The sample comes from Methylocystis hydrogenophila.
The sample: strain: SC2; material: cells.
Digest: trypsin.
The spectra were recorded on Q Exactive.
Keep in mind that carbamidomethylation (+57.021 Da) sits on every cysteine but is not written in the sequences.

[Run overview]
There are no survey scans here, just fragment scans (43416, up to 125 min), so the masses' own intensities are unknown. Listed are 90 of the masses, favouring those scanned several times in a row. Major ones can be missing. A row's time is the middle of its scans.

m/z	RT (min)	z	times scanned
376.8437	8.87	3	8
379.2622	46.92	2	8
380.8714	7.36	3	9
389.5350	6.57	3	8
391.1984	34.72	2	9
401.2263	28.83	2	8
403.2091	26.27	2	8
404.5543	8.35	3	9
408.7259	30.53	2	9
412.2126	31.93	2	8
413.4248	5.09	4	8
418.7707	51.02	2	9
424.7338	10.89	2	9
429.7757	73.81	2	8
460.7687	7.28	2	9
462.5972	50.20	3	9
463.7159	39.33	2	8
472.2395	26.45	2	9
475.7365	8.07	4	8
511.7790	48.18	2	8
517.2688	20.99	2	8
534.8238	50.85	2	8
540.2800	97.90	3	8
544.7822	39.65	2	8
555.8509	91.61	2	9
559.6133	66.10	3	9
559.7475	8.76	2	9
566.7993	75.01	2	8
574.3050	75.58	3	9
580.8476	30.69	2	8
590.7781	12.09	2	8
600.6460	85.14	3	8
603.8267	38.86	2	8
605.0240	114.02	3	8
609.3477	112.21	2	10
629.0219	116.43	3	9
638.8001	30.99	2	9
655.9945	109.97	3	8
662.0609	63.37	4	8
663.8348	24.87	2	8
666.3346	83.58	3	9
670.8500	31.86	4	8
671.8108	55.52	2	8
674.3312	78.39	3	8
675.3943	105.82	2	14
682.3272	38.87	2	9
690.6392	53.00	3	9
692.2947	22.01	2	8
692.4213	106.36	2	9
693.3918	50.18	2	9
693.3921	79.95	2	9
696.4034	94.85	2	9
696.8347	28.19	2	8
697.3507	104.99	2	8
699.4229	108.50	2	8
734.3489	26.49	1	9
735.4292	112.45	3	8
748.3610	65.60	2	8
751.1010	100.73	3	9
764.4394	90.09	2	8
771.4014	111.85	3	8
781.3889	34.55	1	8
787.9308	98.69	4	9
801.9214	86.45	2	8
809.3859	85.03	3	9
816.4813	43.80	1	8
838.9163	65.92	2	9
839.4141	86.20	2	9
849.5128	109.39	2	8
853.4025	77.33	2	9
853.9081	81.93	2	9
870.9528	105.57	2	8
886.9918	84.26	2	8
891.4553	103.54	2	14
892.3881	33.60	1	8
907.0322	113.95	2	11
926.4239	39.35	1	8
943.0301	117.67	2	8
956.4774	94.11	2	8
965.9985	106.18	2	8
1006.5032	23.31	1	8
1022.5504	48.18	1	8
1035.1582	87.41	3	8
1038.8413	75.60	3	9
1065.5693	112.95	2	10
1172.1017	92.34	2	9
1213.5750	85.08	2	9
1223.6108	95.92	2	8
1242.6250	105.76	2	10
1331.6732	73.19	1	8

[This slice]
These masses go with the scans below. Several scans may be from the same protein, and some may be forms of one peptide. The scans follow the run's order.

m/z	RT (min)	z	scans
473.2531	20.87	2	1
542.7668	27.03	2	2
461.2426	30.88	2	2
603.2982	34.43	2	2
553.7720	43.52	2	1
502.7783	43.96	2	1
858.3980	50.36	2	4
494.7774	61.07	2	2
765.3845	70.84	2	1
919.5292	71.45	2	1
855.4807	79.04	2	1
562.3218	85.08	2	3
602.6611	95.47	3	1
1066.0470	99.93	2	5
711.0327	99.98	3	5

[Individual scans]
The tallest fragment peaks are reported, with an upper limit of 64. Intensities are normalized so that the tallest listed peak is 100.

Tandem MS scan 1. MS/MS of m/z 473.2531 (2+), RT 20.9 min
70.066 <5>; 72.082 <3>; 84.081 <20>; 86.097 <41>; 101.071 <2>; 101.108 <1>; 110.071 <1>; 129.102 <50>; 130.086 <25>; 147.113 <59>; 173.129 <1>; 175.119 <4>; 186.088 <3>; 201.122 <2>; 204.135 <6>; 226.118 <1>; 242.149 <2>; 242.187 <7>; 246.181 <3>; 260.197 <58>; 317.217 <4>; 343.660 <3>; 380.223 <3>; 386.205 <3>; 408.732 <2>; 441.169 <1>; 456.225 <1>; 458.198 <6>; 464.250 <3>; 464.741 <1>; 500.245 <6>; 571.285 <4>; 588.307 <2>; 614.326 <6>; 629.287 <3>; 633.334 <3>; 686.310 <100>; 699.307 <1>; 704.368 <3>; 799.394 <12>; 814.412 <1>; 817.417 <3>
Matched peaks:
| m/z | ion |
|---|---|
| 84.08 | imm(K-NH3) |
| 86.10 | imm(L/I) |
| 101.11 | imm(K) |
| 129.10 | y1-H2O |
| 130.09 | y1-NH3 |
| 147.11 | y1 |
| 242.19 | y2-H2O |
| 260.20 | y2 |
| 343.66 | b6 2+ |
| 380.22 | y6 2+ |
| 441.17 | b4-NH3 |
| 458.20 | b4 |
| 464.25 | precursor-H2O 2+ |
| 464.74 | precursor-NH3 2+ |
| 500.25 | int. DRDL |
| 571.29 | b5 |
| 686.31 | b6 |
| 799.39 | b7 |
Best hit: ADRDLDIK (80%)
Source protein: Methanol oxidation system protein MoxJ (moxJ, A0A3G8MBM1, Methylocystis rosea), if the peptide is right

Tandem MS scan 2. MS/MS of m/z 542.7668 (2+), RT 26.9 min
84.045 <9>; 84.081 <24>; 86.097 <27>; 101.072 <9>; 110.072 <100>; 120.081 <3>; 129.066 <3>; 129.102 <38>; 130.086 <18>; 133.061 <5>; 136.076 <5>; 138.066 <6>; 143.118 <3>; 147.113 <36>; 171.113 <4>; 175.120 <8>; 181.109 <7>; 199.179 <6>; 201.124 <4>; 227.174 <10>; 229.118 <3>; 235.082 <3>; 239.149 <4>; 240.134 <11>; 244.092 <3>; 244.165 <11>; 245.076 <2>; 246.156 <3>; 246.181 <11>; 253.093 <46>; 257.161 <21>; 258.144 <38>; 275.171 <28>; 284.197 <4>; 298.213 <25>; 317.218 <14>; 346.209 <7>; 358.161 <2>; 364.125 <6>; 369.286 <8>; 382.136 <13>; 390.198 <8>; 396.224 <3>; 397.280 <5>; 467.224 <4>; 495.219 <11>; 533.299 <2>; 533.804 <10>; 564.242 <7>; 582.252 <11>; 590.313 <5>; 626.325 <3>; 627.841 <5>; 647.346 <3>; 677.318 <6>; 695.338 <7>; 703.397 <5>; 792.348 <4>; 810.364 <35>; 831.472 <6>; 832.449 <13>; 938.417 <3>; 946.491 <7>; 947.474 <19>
Matched peaks: nothing assigned
Best hit: none found

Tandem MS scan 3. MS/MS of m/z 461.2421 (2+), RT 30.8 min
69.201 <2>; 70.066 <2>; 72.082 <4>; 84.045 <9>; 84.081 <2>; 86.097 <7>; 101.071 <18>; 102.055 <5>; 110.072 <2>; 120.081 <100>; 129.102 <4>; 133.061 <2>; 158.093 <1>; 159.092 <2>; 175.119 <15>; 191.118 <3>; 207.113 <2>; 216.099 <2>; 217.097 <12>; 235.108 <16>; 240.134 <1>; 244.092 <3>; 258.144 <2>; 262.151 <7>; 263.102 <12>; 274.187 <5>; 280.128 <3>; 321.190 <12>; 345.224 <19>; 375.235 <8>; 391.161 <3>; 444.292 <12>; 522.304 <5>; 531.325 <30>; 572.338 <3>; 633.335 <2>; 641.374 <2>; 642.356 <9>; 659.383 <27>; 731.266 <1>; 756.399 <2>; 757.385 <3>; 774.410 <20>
Matched peaks:
| m/z | ion |
|---|---|
| 72.08 | imm(V) |
| 84.05 | imm(Q-NH3) |
| 101.07 | imm(Q) |
| 120.08 | imm(F) |
| 158.09 | y1-NH3 |
| 175.12 | y1 |
| 216.10 | int. QS |
| 235.11 | a2 |
| 240.13 | int. SVA-H2O |
| 244.09 | int. DQ |
| 258.14 | int. SVA |
| 263.10 | b2 |
| 274.19 | y2 |
| 321.19 | y6-H2O 2+ |
| 345.22 | y3 |
| 391.16 | b3 |
| 444.29 | y4 |
| 531.33 | y5 |
| 641.37 | y6-H2O |
| 642.36 | y6-NH3 |
| 659.38 | y6 |
| 756.40 | y7-H2O |
| 757.39 | y7-NH3 |
| 774.41 | y7 |
Best hit: FDQSVAVR (99%)
Source protein: Methanol oxidation system protein MoxJ (moxJ, A0A3G8MBM1, Methylocystis rosea)

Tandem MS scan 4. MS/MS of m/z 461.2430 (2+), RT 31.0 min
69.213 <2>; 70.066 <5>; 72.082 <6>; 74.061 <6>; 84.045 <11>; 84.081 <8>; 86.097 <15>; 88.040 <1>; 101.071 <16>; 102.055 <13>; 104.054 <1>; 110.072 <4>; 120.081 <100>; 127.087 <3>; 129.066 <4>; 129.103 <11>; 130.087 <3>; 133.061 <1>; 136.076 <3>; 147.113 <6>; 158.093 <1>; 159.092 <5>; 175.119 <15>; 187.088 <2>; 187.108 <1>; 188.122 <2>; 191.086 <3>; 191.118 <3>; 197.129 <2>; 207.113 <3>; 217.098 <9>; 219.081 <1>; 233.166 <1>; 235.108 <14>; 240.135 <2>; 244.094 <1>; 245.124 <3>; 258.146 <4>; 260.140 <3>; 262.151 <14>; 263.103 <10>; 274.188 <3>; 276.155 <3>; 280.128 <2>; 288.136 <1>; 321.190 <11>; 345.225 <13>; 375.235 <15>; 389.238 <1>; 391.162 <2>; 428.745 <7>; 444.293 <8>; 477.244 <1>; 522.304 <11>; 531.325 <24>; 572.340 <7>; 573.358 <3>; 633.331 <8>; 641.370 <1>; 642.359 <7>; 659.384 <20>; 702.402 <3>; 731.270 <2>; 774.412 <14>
The same precursor as scan 3 and at about the same time. Shared peaks include that scan's b3, y1, y2, y3, y4, y5, y6 and y7.
Matched peaks:
| m/z | ion |
|---|---|
| 72.08 | imm(V) |
| 84.05 | imm(Q-NH3) |
| 88.04 | imm(D) |
| 101.07 | imm(Q) |
| 120.08 | imm(F) |
| 158.09 | y1-NH3 |
| 175.12 | y1 |
| 187.11 | int. SV |
| 235.11 | a2 |
| 240.14 | int. SVA-H2O |
| 244.09 | int. DQ |
| 258.15 | int. SVA |
| 263.10 | b2 |
| 274.19 | y2 |
| 321.19 | y6-H2O 2+ |
| 345.23 | y3 |
| 391.16 | b3 |
| 444.29 | y4 |
| 531.33 | y5 |
| 641.37 | y6-H2O |
| 642.36 | y6-NH3 |
| 659.38 | y6 |
| 774.41 | y7 |
Best hit: FDQSVAVR (99%)
Source protein: Methanol oxidation system protein MoxJ (moxJ, A0A3G8MBM1, Methylocystis rosea)

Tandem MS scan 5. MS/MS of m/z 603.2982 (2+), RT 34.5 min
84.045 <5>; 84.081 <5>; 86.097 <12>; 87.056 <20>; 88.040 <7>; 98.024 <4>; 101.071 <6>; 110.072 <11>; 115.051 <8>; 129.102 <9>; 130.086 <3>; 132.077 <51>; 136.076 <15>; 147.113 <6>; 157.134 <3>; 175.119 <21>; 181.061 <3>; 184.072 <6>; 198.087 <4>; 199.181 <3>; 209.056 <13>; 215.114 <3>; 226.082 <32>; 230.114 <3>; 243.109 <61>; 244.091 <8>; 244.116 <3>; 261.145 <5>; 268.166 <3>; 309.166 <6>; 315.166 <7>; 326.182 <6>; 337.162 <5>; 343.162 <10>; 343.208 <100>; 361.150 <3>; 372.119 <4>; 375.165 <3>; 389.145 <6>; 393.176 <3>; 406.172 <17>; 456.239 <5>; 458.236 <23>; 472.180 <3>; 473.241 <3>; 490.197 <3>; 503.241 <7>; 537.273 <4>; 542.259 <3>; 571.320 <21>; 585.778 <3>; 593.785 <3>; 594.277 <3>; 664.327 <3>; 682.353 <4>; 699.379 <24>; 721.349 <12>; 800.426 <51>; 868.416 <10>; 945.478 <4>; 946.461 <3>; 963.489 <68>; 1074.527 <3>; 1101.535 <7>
Matched peaks:
| m/z | ion |
|---|---|
| 84.05 | imm(Q-NH3) |
| 86.10 | imm(L/I) |
| 87.06 | a1 |
| 88.04 | imm(D) |
| 101.07 | imm(Q) |
| 136.08 | imm(Y) |
| 175.12 | y1 |
| 215.11 | a2 |
| 226.08 | b2-NH3 |
| 230.11 | int. TQ |
| 243.11 | b2 |
| 326.18 | y3-NH3 |
| 343.21 | y3 |
| 375.17 | int. QYT-H2O |
| 389.15 | b3-NH3 |
| 393.18 | int. QYT |
| 406.17 | b3 |
| 458.24 | y4 |
| 473.24 | y8-H2O 2+ |
| 490.20 | b4-NH3 |
| 537.27 | y9-H2O 2+ |
| 571.32 | y5 |
| 682.35 | y6-NH3 |
| 699.38 | y6 |
| 800.43 | y7 |
| 945.48 | y8-H2O |
| 946.46 | y8-NH3 |
| 963.49 | y8 |
| 1074.53 | y9-NH3 |
Best hit: NQYTQIDPAR (99%)
Source protein: Methanol oxidation system protein MoxJ (moxJ, A0A3G8MBM1, Methylocystis rosea)

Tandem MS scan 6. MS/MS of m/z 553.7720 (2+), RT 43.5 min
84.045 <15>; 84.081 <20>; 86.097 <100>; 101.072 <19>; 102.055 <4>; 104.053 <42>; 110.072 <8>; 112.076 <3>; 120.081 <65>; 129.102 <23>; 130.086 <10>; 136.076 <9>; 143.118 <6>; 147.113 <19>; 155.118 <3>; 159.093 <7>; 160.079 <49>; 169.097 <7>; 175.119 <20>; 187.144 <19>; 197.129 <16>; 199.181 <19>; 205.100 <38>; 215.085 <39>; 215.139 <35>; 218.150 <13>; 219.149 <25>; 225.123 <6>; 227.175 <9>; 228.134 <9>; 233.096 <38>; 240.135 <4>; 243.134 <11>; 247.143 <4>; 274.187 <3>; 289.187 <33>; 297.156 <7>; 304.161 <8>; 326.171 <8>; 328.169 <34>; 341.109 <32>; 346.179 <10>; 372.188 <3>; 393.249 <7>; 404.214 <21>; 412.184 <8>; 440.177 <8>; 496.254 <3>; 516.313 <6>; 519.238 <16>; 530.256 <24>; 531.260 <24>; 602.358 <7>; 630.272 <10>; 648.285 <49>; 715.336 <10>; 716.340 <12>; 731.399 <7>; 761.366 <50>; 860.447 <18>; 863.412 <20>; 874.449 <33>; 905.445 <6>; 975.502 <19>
Matched peaks:
| m/z | ion |
|---|---|
| 84.05 | imm(E-H2O) |
| 84.08 | imm(K-NH3) |
| 86.10 | imm(L/I) |
| 102.06 | imm(E) |
| 104.05 | imm(M) |
| 129.10 | y1-H2O |
| 130.09 | y1-NH3 |
| 147.11 | y1 |
| 187.14 | int. TL-CO |
| 197.13 | int. TL-H2O |
| 199.18 | int. LI-CO |
| 205.10 | a2 |
| 215.09 | b2-H2O |
| 215.14 | int. TL |
| 218.15 | y2 |
| 225.12 | int. IE-H2O |
| 227.18 | int. LI |
| 233.10 | b2 |
| 243.13 | int. IE |
| 289.19 | y3 |
| 328.17 | b3-H2O |
| 346.18 | b3 |
| 404.21 | y4 |
| 519.24 | y5 |
| 630.27 | y6-H2O |
| 648.29 | y6 |
| 761.37 | y7 |
| 874.45 | y8 |
| 975.50 | y9 |
Best hit: MTLIEDDAAK (99%)
Source protein: Methanol oxidation system protein MoxJ (moxJ, A0A3G8MBM1, Methylocystis rosea)

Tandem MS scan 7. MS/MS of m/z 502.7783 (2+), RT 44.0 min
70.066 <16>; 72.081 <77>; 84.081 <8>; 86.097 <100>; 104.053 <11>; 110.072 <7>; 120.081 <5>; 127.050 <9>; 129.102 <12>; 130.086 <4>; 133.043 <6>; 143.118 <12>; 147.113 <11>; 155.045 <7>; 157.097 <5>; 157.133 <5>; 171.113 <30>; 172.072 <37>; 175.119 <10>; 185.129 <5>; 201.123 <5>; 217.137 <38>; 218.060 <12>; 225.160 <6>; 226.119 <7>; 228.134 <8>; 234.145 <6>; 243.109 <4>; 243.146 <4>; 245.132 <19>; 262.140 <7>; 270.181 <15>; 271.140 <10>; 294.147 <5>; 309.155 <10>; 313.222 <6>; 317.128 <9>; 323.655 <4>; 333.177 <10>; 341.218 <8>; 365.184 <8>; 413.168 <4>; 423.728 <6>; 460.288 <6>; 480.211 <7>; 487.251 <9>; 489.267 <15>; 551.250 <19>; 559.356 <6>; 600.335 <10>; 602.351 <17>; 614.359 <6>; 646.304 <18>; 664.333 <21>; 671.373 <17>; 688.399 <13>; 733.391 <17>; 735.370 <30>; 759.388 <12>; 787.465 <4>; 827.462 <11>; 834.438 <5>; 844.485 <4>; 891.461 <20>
Matched peaks:
| m/z | ion |
|---|---|
| 72.08 | imm(V) |
| 84.08 | imm(K-NH3) |
| 86.10 | imm(L/I) |
| 104.05 | imm(M) |
| 129.10 | y1-H2O |
| 130.09 | y1-NH3 |
| 143.12 | a2 |
| 147.11 | y1 |
| 157.10 | int. GV |
| 157.13 | int. AL-CO |
| 171.11 | b2 |
| 185.13 | int. AL |
| 228.13 | int. GVA |
| 270.18 | b3 |
| 294.15 | y2 |
| 313.22 | a4 |
| 341.22 | b4 |
| 365.18 | y3 |
| 480.21 | y4 |
| 487.25 | y5-CH4SO |
| 551.25 | y5 |
| 600.34 | y6-CH4SO |
| 664.33 | y6 |
| 671.37 | y7-CH4SO |
| 735.37 | y7 |
| 827.46 | y9-CH4SO |
| 834.44 | y8 |
| 891.46 | y9 |
Best hit: IGVALADAM[Oxidation]K (90%)
Source protein: Methanol oxidation system protein MoxJ (moxJ, A0A3G8MBM1, Methylocystis rosea)
Apparently also in the isolation window: CGVEVTLAR [z=2] - y1 175.12, b2 218.06, b3 317.13, y4 460.29, y5 559.36, y6 688.40, y7 787.47, y8 844.49

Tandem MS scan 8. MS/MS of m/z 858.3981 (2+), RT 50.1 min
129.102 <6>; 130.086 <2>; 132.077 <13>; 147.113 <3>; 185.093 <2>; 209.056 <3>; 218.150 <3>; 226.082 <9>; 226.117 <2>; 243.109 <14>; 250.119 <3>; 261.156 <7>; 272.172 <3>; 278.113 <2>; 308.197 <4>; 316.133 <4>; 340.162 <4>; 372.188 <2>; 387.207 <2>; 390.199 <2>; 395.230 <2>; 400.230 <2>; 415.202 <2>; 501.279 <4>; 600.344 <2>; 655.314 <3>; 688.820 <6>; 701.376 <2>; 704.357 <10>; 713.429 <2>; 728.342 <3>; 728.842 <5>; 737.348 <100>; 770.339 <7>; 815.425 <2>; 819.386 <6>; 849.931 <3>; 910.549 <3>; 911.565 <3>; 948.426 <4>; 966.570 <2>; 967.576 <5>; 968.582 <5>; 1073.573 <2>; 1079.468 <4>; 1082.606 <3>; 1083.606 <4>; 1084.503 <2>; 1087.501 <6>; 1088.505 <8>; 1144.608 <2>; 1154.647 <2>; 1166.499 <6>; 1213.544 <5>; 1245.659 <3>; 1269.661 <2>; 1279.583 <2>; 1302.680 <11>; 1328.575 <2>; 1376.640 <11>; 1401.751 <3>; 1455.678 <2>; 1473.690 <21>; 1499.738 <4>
Matched peaks:
| m/z | ion |
|---|---|
| 129.10 | y1-H2O |
| 130.09 | y1-NH3 |
| 147.11 | y1 |
| 226.08 | b2-NH3 |
| 226.12 | int. QP |
| 243.11 | b2 |
| 261.16 | y2 |
| 308.20 | int. PPL |
| 340.16 | b3 |
| 372.19 | y3-H2O |
| 390.20 | y3 |
| 395.23 | int. PPLS |
| 655.31 | int. PPLSME |
| 688.82 | y13 2+ |
| 704.36 | y7 |
| 728.34 | y14-H2O 2+ |
| 728.84 | y14-NH3 2+ |
| 737.35 | y14 2+ |
| 819.39 | y8 |
| 948.43 | y9 |
| 1079.47 | y10 |
| 1166.50 | y11 |
| 1279.58 | y12 |
| 1376.64 | y13 |
| 1455.68 | y14-H2O |
| 1473.69 | y14 |
Best hit: NQPPLSMEDGSGLENK (99%)
Source protein: Methanol oxidation system protein MoxJ (moxJ, A0A3G8MBM1, Methylocystis rosea)

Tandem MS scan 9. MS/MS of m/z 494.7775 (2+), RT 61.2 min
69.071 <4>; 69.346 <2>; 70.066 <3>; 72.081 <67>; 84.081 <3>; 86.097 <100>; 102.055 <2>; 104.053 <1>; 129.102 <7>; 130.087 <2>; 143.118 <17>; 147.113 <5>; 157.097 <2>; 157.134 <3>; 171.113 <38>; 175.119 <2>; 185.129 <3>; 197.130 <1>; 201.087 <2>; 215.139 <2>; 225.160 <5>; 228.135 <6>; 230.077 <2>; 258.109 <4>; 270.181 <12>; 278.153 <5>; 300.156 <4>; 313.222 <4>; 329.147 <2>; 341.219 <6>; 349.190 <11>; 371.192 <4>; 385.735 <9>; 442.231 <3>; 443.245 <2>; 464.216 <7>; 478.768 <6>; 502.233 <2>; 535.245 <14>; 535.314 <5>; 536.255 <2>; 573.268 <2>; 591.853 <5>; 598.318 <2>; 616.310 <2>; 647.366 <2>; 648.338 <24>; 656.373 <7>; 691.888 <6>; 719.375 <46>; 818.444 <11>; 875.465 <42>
Relative to scan 7, the neutral mass is about 16.00 Da lighter. Recurring here: that scan's b2, b3, b4 and y1. Shifted by that mass: that scan's y2 to 278.15, y3 to 349.19, y4 to 464.22, y6 to 648.34, y7 to 719.38.
Matched peaks:
| m/z | ion |
|---|---|
| 72.08 | imm(V) |
| 84.08 | imm(K-NH3) |
| 86.10 | imm(L/I) |
| 104.05 | imm(M) |
| 129.10 | y1-H2O |
| 130.09 | y1-NH3 |
| 143.12 | a2 |
| 147.11 | y1 |
| 157.10 | int. GV |
| 157.13 | int. AL-CO |
| 171.11 | b2 |
| 185.13 | int. AL |
| 228.14 | int. GVA |
| 258.11 | int. ADA |
| 270.18 | b3 |
| 278.15 | y2 |
| 300.16 | int. LAD |
| 313.22 | a4 |
| 341.22 | b4 |
| 349.19 | y3 |
| 371.19 | int. ALAD |
| 464.22 | y4 |
| 648.34 | y6 |
| 719.38 | y7 |
| 818.44 | y8 |
| 875.47 | y9 |
Best hit: IGVALADAMK (99%)
Source protein: Methanol oxidation system protein MoxJ (moxJ, A0A3G8MBM1, Methylocystis rosea)

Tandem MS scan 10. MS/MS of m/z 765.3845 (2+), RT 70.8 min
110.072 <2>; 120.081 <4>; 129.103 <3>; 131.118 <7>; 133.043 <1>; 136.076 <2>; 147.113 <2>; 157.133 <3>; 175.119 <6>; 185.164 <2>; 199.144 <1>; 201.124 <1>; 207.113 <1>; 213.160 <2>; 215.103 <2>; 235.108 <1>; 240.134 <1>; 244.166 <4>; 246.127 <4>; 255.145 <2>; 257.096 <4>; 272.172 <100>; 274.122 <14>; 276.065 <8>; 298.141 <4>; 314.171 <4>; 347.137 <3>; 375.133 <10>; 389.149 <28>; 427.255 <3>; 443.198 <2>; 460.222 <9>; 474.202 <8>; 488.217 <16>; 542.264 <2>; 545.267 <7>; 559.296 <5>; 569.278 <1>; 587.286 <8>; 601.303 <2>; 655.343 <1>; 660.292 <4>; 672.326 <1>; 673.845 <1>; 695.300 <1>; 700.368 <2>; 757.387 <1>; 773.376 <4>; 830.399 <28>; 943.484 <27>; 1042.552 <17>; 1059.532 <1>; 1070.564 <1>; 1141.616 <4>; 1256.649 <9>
Matched peaks:
| m/z | ion |
|---|---|
| 133.04 | imm(C(cam)) |
| 175.12 | y1 |
| 185.16 | int. VI-CO |
| 199.14 | int. VV |
| 213.16 | int. VI |
| 215.10 | int. DV |
| 246.13 | a2 |
| 255.15 | y2-NH3 |
| 272.17 | y2 |
| 274.12 | b2 |
| 276.07 | int. CD |
| 314.17 | int. DVV |
| 375.13 | int. CDV |
| 389.15 | b3 |
| 427.26 | int. DVVI |
| 460.22 | a4 |
| 474.20 | int. CDVV |
| 488.22 | b4 |
| 545.27 | y5 |
| 569.28 | b5-H2O |
| 587.29 | b5 |
| 660.29 | y6 |
| 700.37 | b6 |
| 757.39 | b7 |
| 773.38 | y7 |
| 830.40 | y8 |
| 943.48 | y9 |
| 1042.55 | y10 |
| 1141.62 | y11 |
| 1256.65 | y12 |
Best hit: LCDVVIGLDTGDPR (99%)
Source protein: Methanol oxidation system protein MoxJ (moxJ, A0A3G8MBM1, Methylocystis rosea)

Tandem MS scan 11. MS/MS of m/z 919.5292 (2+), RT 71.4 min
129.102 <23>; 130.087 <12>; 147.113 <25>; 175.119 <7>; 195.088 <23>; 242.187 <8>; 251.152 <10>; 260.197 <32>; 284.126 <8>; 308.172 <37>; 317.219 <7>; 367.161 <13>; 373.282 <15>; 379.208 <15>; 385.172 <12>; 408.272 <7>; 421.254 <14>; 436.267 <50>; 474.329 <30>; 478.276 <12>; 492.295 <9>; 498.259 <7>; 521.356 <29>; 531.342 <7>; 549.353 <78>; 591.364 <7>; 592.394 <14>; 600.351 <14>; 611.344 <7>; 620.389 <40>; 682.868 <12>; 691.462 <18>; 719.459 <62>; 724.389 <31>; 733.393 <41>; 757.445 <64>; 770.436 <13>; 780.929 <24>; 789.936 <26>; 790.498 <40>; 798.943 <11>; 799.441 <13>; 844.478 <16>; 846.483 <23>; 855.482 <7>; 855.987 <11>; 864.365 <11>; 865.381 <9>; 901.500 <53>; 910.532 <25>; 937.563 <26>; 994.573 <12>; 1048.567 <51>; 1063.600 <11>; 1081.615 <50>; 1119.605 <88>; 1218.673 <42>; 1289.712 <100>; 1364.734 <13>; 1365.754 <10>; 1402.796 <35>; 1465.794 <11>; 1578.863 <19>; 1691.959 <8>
Matched peaks:
| m/z | ion |
|---|---|
| 129.10 | y1-H2O |
| 130.09 | y1-NH3 |
| 147.11 | y1 |
| 195.09 | int. GH |
| 242.19 | b2 |
| 251.15 | int. HI |
| 260.20 | y2 |
| 284.13 | int. PGE |
| 308.17 | int. LGH |
| 373.28 | y3 |
| 379.21 | int. GHIA |
| 385.17 | int. PGET |
| 408.27 | a4 |
| 421.25 | int. LGHI |
| 436.27 | b4 |
| 474.33 | y4 |
| 498.26 | int. PGETL |
| 521.36 | a5 |
| 531.34 | b5-H2O |
| 549.35 | b5 |
| 592.39 | a6 |
| 611.34 | int. PGETLL |
| 620.39 | b6 |
| 682.87 | b14 2+ |
| 691.46 | a7 |
| 719.46 | b7 |
| 724.39 | b15-H2O 2+ |
| 733.39 | b15 2+ |
| 757.45 | y7 |
| 770.44 | y15 2+ |
| 780.93 | b16-H2O 2+ |
| 789.94 | b16 2+ |
| 790.50 | b8 |
| 798.94 | y16 2+ |
| 799.44 | y16 2+ iso1 |
| 844.48 | y8 |
| 846.48 | b17 2+ |
| 855.48 | y17 2+ |
| 855.99 | y17 2+ iso1 |
| 901.50 | y9 |
| 910.53 | precursor-H2O 2+ |
| 937.56 | b9 |
| 1048.57 | y10 |
| 1063.60 | b11-H2O |
| 1081.62 | b11 |
| 1119.61 | y11 |
| 1218.67 | y12 |
| 1289.71 | y13 |
| 1364.73 | b14 |
| 1402.80 | y14 |
| 1465.79 | b15 |
| 1578.86 | b16 |
| 1691.96 | b17 |
Best hit: KLGHIAVAFGSPGETLLK (99%)
Source protein: Methanol oxidation system protein MoxJ (moxJ, A0A3G8MBM1, Methylocystis rosea)

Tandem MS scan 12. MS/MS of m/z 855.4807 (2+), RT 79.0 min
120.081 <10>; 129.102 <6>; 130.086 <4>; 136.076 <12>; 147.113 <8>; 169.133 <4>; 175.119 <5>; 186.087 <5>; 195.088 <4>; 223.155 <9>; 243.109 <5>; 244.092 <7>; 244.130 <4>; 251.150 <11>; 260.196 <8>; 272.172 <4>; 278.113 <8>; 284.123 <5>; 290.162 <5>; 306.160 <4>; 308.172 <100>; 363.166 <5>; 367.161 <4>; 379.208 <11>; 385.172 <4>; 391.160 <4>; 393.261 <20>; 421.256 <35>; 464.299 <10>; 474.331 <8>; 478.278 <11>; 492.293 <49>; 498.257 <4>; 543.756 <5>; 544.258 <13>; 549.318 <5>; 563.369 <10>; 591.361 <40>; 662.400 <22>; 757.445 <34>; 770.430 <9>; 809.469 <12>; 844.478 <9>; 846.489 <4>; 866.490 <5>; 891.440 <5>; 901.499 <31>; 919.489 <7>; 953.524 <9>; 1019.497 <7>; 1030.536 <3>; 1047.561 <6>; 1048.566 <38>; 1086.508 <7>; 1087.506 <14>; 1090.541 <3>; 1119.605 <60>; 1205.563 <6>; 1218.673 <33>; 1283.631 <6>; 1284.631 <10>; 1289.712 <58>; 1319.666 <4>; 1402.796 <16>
Compared with scan 11, this peptide measures about 128.10 Da lighter. Shared peaks include that scan's y8, y9, y10, y11, y12, y13, y14 and y15 2+. Shifted by that mass: that scan's b4 to 308.17 (b3 here), b5 to 421.26 (b4 here), b6 to 492.29 (b5 here), b7 to 591.36 (b6 here), b8 to 662.40 (b7 here).
Matched peaks:
| m/z | ion |
|---|---|
| 120.08 | imm(F) |
| 129.10 | y1-H2O |
| 130.09 | y1-NH3 |
| 147.11 | y1 |
| 195.09 | int. GH |
| 223.16 | int. HI-CO |
| 251.15 | int. HI |
| 260.20 | y2 |
| 284.12 | int. PGE |
| 290.16 | b3-H2O |
| 308.17 | b3 |
| 363.17 | int. AFGS |
| 379.21 | int. GHIA |
| 385.17 | int. PGET |
| 393.26 | a4 |
| 421.26 | b4 |
| 464.30 | a5 |
| 474.33 | y4 |
| 492.29 | b5 |
| 498.26 | int. PGETL |
| 563.37 | a6 |
| 591.36 | b6 |
| 662.40 | b7 |
| 757.45 | y7 |
| 770.43 | y15 2+ |
| 809.47 | b8 |
| 844.48 | y8 |
| 866.49 | b9 |
| 901.50 | y9 |
| 953.52 | b10 |
| 1048.57 | y10 |
| 1119.61 | y11 |
| 1218.67 | y12 |
| 1289.71 | y13 |
| 1319.67 | b14-H2O |
| 1402.80 | y14 |
Best hit: LGHIAVAFGSPGETLLK (99%)
Source protein: Methanol oxidation system protein MoxJ (moxJ, A0A3G8MBM1, Methylocystis rosea)

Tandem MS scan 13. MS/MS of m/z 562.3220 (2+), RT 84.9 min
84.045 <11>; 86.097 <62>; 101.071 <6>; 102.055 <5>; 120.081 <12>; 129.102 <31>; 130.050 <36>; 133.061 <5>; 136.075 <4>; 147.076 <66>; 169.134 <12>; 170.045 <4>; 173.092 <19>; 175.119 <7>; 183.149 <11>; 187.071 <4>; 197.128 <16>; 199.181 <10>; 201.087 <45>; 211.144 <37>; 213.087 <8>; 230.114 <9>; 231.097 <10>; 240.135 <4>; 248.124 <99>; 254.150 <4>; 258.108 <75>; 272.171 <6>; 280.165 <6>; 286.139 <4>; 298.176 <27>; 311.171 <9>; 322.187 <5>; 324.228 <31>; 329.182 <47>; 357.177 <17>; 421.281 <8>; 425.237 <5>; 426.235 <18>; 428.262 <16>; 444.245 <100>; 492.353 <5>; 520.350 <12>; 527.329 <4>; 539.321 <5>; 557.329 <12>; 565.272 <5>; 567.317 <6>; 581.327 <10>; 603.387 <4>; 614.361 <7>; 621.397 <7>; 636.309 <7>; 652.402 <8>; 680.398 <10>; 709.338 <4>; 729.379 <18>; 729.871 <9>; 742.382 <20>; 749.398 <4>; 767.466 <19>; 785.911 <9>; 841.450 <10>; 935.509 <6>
Matched peaks:
| m/z | ion |
|---|---|
| 84.05 | imm(E-H2O) |
| 86.10 | imm(L/I) |
| 101.07 | imm(Q) |
| 102.06 | imm(E) |
| 130.05 | y1-NH3 |
| 147.08 | y1 |
| 169.13 | int. VP-CO |
| 173.09 | a2 |
| 183.15 | int. PL-CO |
| 187.07 | int. EG |
| 197.13 | int. VP |
| 201.09 | b2 |
| 211.14 | int. PL |
| 230.11 | a3 |
| 231.10 | y2-NH3 |
| 248.12 | y2 |
| 254.15 | int. GVP |
| 258.11 | b3 |
| 280.17 | int. PVT-H2O |
| 286.14 | int. EGV |
| 298.18 | int. PVT |
| 324.23 | int. PLL |
| 329.18 | y3-H2O |
| 357.18 | b4 |
| 421.28 | int. PLLP |
| 426.24 | y4-H2O |
| 444.25 | y4 |
| 520.35 | int. PLLPV |
| 539.32 | y5-H2O |
| 557.33 | y5 |
| 567.32 | b6 |
| 621.40 | int. PLLPVT |
| 652.40 | y6-H2O |
| 680.40 | b7 |
| 767.47 | y7 |
Best hit: AEGVPLLPVTQ (99%)
Source protein: Methanol oxidation system protein MoxJ (moxJ, A0A3G8MBM1, Methylocystis rosea)

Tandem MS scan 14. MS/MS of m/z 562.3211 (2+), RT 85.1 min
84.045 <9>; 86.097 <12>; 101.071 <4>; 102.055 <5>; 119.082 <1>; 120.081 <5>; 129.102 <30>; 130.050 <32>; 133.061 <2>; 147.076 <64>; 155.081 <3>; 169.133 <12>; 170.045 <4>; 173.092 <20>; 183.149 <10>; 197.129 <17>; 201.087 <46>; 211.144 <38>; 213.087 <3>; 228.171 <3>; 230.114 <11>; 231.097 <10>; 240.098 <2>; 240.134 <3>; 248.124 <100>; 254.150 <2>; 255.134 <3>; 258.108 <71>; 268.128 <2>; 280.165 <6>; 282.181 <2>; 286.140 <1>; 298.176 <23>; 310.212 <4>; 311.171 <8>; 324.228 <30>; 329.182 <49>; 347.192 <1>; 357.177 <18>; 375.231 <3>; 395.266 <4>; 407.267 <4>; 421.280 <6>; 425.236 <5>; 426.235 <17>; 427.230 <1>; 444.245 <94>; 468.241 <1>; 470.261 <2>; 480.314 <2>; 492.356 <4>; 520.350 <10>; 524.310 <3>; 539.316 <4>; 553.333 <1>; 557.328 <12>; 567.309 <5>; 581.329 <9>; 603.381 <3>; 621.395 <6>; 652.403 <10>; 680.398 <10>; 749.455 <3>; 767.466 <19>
Same precursor as scan 13 and at about the same time. Shared peaks include that scan's b4, b6, b7, y1, y2, y4, y5 and y7.
Matched peaks:
| m/z | ion |
|---|---|
| 84.05 | imm(E-H2O) |
| 86.10 | imm(L/I) |
| 101.07 | imm(Q) |
| 102.06 | imm(E) |
| 130.05 | y1-NH3 |
| 147.08 | y1 |
| 169.13 | int. VP-CO |
| 173.09 | a2 |
| 183.15 | int. PL-CO |
| 197.13 | int. VP |
| 201.09 | b2 |
| 211.14 | int. PL |
| 230.11 | a3 |
| 231.10 | y2-NH3 |
| 240.10 | b3-H2O |
| 248.12 | y2 |
| 254.15 | int. GVP |
| 258.11 | b3 |
| 268.13 | int. EGV-H2O |
| 280.17 | int. PVT-H2O |
| 286.14 | int. EGV |
| 298.18 | int. PVT |
| 310.21 | int. VPL |
| 324.23 | int. PLL |
| 329.18 | y3-H2O |
| 347.19 | y3 |
| 357.18 | b4 |
| 421.28 | int. PLLP |
| 426.24 | y4-H2O |
| 444.25 | y4 |
| 520.35 | int. PLLPV |
| 539.32 | y5-H2O |
| 557.33 | y5 |
| 567.31 | b6 |
| 621.40 | int. PLLPVT |
| 652.40 | y6-H2O |
| 680.40 | b7 |
| 749.46 | y7-H2O |
| 767.47 | y7 |
Best hit: AEGVPLLPVTQ (99%)
Source protein: Methanol oxidation system protein MoxJ (moxJ, A0A3G8MBM1, Methylocystis rosea)

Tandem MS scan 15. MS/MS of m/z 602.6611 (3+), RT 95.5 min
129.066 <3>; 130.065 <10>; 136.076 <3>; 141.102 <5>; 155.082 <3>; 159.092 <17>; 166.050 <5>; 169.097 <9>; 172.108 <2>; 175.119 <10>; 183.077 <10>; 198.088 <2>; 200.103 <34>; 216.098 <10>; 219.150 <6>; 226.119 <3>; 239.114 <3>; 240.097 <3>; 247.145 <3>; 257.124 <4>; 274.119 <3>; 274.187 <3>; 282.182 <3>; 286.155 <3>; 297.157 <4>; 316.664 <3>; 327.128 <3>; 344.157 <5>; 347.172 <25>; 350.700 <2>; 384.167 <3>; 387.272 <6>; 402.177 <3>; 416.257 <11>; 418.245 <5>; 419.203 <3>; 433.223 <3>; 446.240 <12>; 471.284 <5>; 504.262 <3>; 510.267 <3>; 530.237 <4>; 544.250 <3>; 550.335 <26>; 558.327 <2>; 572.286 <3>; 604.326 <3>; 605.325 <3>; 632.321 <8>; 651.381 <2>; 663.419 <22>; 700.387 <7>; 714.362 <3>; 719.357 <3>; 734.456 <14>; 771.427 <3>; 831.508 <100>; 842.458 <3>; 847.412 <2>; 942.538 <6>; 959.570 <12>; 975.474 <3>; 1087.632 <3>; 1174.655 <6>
Matched peaks:
| m/z | ion |
|---|---|
| 136.08 | imm(Y) |
| 141.10 | int. PA-CO |
| 159.09 | imm(W) |
| 169.10 | int. PA |
| 172.11 | a2 |
| 175.12 | y1 |
| 183.08 | b2-NH3 |
| 198.09 | int. SQ-H2O |
| 200.10 | b2 |
| 216.10 | int. SQ |
| 219.15 | int. FV-CO |
| 226.12 | int. QP |
| 247.15 | int. FV |
| 257.12 | int. QQ |
| 274.12 | int. WS |
| 274.19 | y2 |
| 282.18 | int. PAI |
| 286.16 | int. VW |
| 297.16 | int. QPA |
| 344.16 | int. SQQ |
| 347.17 | b3 |
| 384.17 | int. WSQ-H2O |
| 387.27 | y3 |
| 402.18 | int. WSQ |
| 416.26 | y7 2+ |
| 418.25 | a4 |
| 433.22 | int. FVW |
| 446.24 | b4 |
| 530.24 | int. WSQQ |
| 550.34 | y4 |
| 558.33 | int. PAIYL |
| 604.33 | a5 |
| 632.32 | b5 |
| 663.42 | y5 |
| 719.36 | b6 |
| 734.46 | y6 |
| 831.51 | y7 |
| 847.41 | b7 |
| 942.54 | y8-NH3 |
| 959.57 | y8 |
| 975.47 | b8 |
| 1087.63 | y9 |
| 1174.66 | y10 |
Best hit: AQFVWSQQPAIYLVR (99%)
Source protein: Methanol oxidation system protein MoxJ (moxJ, A0A3G8MBM1, Methylocystis rosea)

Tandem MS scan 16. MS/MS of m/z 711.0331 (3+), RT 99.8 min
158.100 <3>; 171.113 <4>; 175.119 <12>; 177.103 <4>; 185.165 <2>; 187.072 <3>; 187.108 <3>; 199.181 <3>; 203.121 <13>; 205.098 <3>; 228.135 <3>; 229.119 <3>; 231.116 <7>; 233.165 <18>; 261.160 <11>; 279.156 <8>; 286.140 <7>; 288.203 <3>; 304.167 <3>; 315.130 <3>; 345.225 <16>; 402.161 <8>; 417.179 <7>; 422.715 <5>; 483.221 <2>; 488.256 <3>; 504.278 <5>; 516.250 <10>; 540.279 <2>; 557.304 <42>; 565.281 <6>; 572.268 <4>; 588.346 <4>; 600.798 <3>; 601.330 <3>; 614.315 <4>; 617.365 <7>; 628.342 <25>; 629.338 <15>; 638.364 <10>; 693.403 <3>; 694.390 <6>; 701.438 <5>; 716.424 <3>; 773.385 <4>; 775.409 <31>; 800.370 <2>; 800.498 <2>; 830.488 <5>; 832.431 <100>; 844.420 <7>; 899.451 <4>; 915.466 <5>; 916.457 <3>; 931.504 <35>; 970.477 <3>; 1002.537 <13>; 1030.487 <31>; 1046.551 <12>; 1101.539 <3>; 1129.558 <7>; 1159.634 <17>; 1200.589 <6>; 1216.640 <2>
Matched peaks:
| m/z | ion |
|---|---|
| 171.11 | int. VA |
| 175.12 | y1 |
| 177.10 | int. GF-CO |
| 187.07 | int. GE |
| 203.12 | a2 |
| 205.10 | int. GF |
| 228.14 | int. AVG |
| 229.12 | int. EV |
| 231.12 | b2 |
| 279.16 | y5 2+ |
| 286.14 | int. VGE |
| 304.17 | int. VGF |
| 315.13 | int. GAAD |
| 345.23 | y3 |
| 417.18 | b4 |
| 488.26 | a5 |
| 516.25 | b5 |
| 540.28 | y5-NH3 |
| 557.30 | y5 |
| 628.34 | y6 |
| 629.34 | b6 |
| 773.39 | b8 |
| 775.41 | y7 |
| 832.43 | y8 |
| 844.42 | b9 |
| 915.47 | b10 |
| 931.50 | y9 |
| 1002.54 | y10 |
| 1030.49 | b11 |
| 1129.56 | b12 |
| 1200.59 | b13 |
| 1216.64 | y12 |
Best hit: MVGEVISGAADVAVGFAPDVAR (99%)
Source protein: Methanol oxidation system protein MoxJ (moxJ, A0A3G8MBM1, Methylocystis rosea)

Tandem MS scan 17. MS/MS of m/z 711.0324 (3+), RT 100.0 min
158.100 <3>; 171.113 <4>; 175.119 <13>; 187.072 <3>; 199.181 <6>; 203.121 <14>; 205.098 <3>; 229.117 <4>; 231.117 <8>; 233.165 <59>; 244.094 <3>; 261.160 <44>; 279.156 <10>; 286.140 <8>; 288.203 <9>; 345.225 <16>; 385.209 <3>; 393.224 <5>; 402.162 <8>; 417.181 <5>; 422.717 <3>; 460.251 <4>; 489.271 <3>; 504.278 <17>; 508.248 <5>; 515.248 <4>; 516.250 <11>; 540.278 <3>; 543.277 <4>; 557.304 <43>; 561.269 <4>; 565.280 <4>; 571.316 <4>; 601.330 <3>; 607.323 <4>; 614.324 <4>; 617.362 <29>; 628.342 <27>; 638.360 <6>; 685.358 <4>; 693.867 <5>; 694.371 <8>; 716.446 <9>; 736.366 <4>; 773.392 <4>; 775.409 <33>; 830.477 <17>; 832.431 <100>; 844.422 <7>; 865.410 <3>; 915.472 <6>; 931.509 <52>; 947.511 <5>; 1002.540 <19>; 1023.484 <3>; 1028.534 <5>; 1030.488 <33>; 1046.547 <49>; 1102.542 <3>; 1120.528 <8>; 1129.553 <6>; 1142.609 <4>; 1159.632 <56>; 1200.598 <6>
The same precursor as scan 16 and at about the same time. The peaks in common include that scan's y3, y5, y5 2+, y6, y7, y8, y9 and y10.
Matched peaks:
| m/z | ion |
|---|---|
| 171.11 | int. VA |
| 175.12 | y1 |
| 187.07 | int. GE |
| 203.12 | a2 |
| 205.10 | int. GF |
| 229.12 | int. EV |
| 231.12 | b2 |
| 279.16 | y5 2+ |
| 286.14 | int. VGE |
| 345.23 | y3 |
| 385.21 | int. VGEV |
| 417.18 | b4 |
| 460.25 | y4 |
| 516.25 | b5 |
| 540.28 | y5-NH3 |
| 557.30 | y5 |
| 628.34 | y6 |
| 773.39 | b8 |
| 775.41 | y7 |
| 832.43 | y8 |
| 844.42 | b9 |
| 931.51 | y9 |
| 1002.54 | y10 |
| 1030.49 | b11 |
| 1129.55 | b12 |
| 1200.60 | b13 |
Best hit: MVGEVISGAADVAVGFAPDVAR (99%)
Source protein: Methanol oxidation system protein MoxJ (moxJ, A0A3G8MBM1, Methylocystis rosea)

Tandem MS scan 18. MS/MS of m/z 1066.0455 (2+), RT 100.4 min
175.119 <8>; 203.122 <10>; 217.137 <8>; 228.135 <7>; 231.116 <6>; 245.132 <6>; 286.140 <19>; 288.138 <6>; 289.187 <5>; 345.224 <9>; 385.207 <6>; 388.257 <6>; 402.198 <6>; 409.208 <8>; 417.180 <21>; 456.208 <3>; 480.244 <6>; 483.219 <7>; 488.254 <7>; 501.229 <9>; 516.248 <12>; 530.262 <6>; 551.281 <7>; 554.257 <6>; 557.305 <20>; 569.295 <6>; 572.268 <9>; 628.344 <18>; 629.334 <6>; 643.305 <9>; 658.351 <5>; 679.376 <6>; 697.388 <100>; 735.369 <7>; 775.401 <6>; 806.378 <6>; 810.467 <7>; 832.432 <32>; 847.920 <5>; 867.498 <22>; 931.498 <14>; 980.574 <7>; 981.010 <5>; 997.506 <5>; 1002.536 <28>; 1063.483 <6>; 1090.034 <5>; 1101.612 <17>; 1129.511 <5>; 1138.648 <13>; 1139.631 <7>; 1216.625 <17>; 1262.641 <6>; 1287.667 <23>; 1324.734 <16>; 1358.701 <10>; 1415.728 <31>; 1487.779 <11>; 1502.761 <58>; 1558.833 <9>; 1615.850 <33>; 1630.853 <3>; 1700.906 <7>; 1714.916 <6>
The same neutral mass as scan 16, at another charge. Shared peaks include that scan's y3, y5, y6, y7, y8, y9, y10 and y12.
Matched peaks:
| m/z | ion |
|---|---|
| 175.12 | y1 |
| 203.12 | a2 |
| 228.14 | int. AVG |
| 231.12 | b2 |
| 286.14 | int. VGE |
| 288.14 | b3 |
| 345.22 | y3 |
| 385.21 | int. VGEV |
| 417.18 | b4 |
| 488.25 | a5 |
| 516.25 | b5 |
| 557.31 | y5 |
| 628.34 | y6 |
| 629.33 | b6 |
| 775.40 | y7 |
| 832.43 | y8 |
| 931.50 | y9 |
| 1002.54 | y10 |
| 1101.61 | y11 |
| 1216.63 | y12 |
| 1287.67 | y13 |
| 1358.70 | y14 |
| 1415.73 | y15 |
| 1502.76 | y16 |
| 1615.85 | y17 |
| 1714.92 | y18 |
Best hit: MVGEVISGAADVAVGFAPDVAR (99%)
Source protein: Methanol oxidation system protein MoxJ (moxJ, A0A3G8MBM1, Methylocystis rosea)

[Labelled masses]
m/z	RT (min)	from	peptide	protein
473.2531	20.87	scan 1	ADRDLDIK (uncertain)	moxJ, if the peptide is right
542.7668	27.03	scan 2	unknown	-
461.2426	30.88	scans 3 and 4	FDQSVAVR	moxJ
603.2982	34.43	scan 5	NQYTQIDPAR	moxJ
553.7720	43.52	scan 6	MTLIEDDAAK	moxJ
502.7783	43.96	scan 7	IGVALADAM[Oxidation]K	moxJ
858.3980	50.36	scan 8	NQPPLSMEDGSGLENK	moxJ
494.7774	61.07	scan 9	IGVALADAMK	moxJ
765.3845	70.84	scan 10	LCDVVIGLDTGDPR	moxJ
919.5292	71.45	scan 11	KLGHIAVAFGSPGETLLK	moxJ
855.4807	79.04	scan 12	LGHIAVAFGSPGETLLK	moxJ
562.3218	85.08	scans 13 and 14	AEGVPLLPVTQ	moxJ
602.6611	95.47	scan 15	AQFVWSQQPAIYLVR	moxJ
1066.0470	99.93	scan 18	MVGEVISGAADVAVGFAPDVAR	moxJ
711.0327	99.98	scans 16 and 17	MVGEVISGAADVAVGFAPDVAR	moxJ

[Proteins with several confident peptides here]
- Scans 3, 4, 5, 6, 7, 8, 9, 10, 11, 12, 13, 14, 15, 16, 17 and 18: 11 peptides of Methanol oxidation system protein MoxJ (moxJ, A0A3G8MBM1, Methylocystis rosea). These scans cover residues 60-85, 88-102, 109-122, 156-173, 196-227, 238-247, 257-264 and 291-301 of its 301 residues. Scan 1 may belong here too.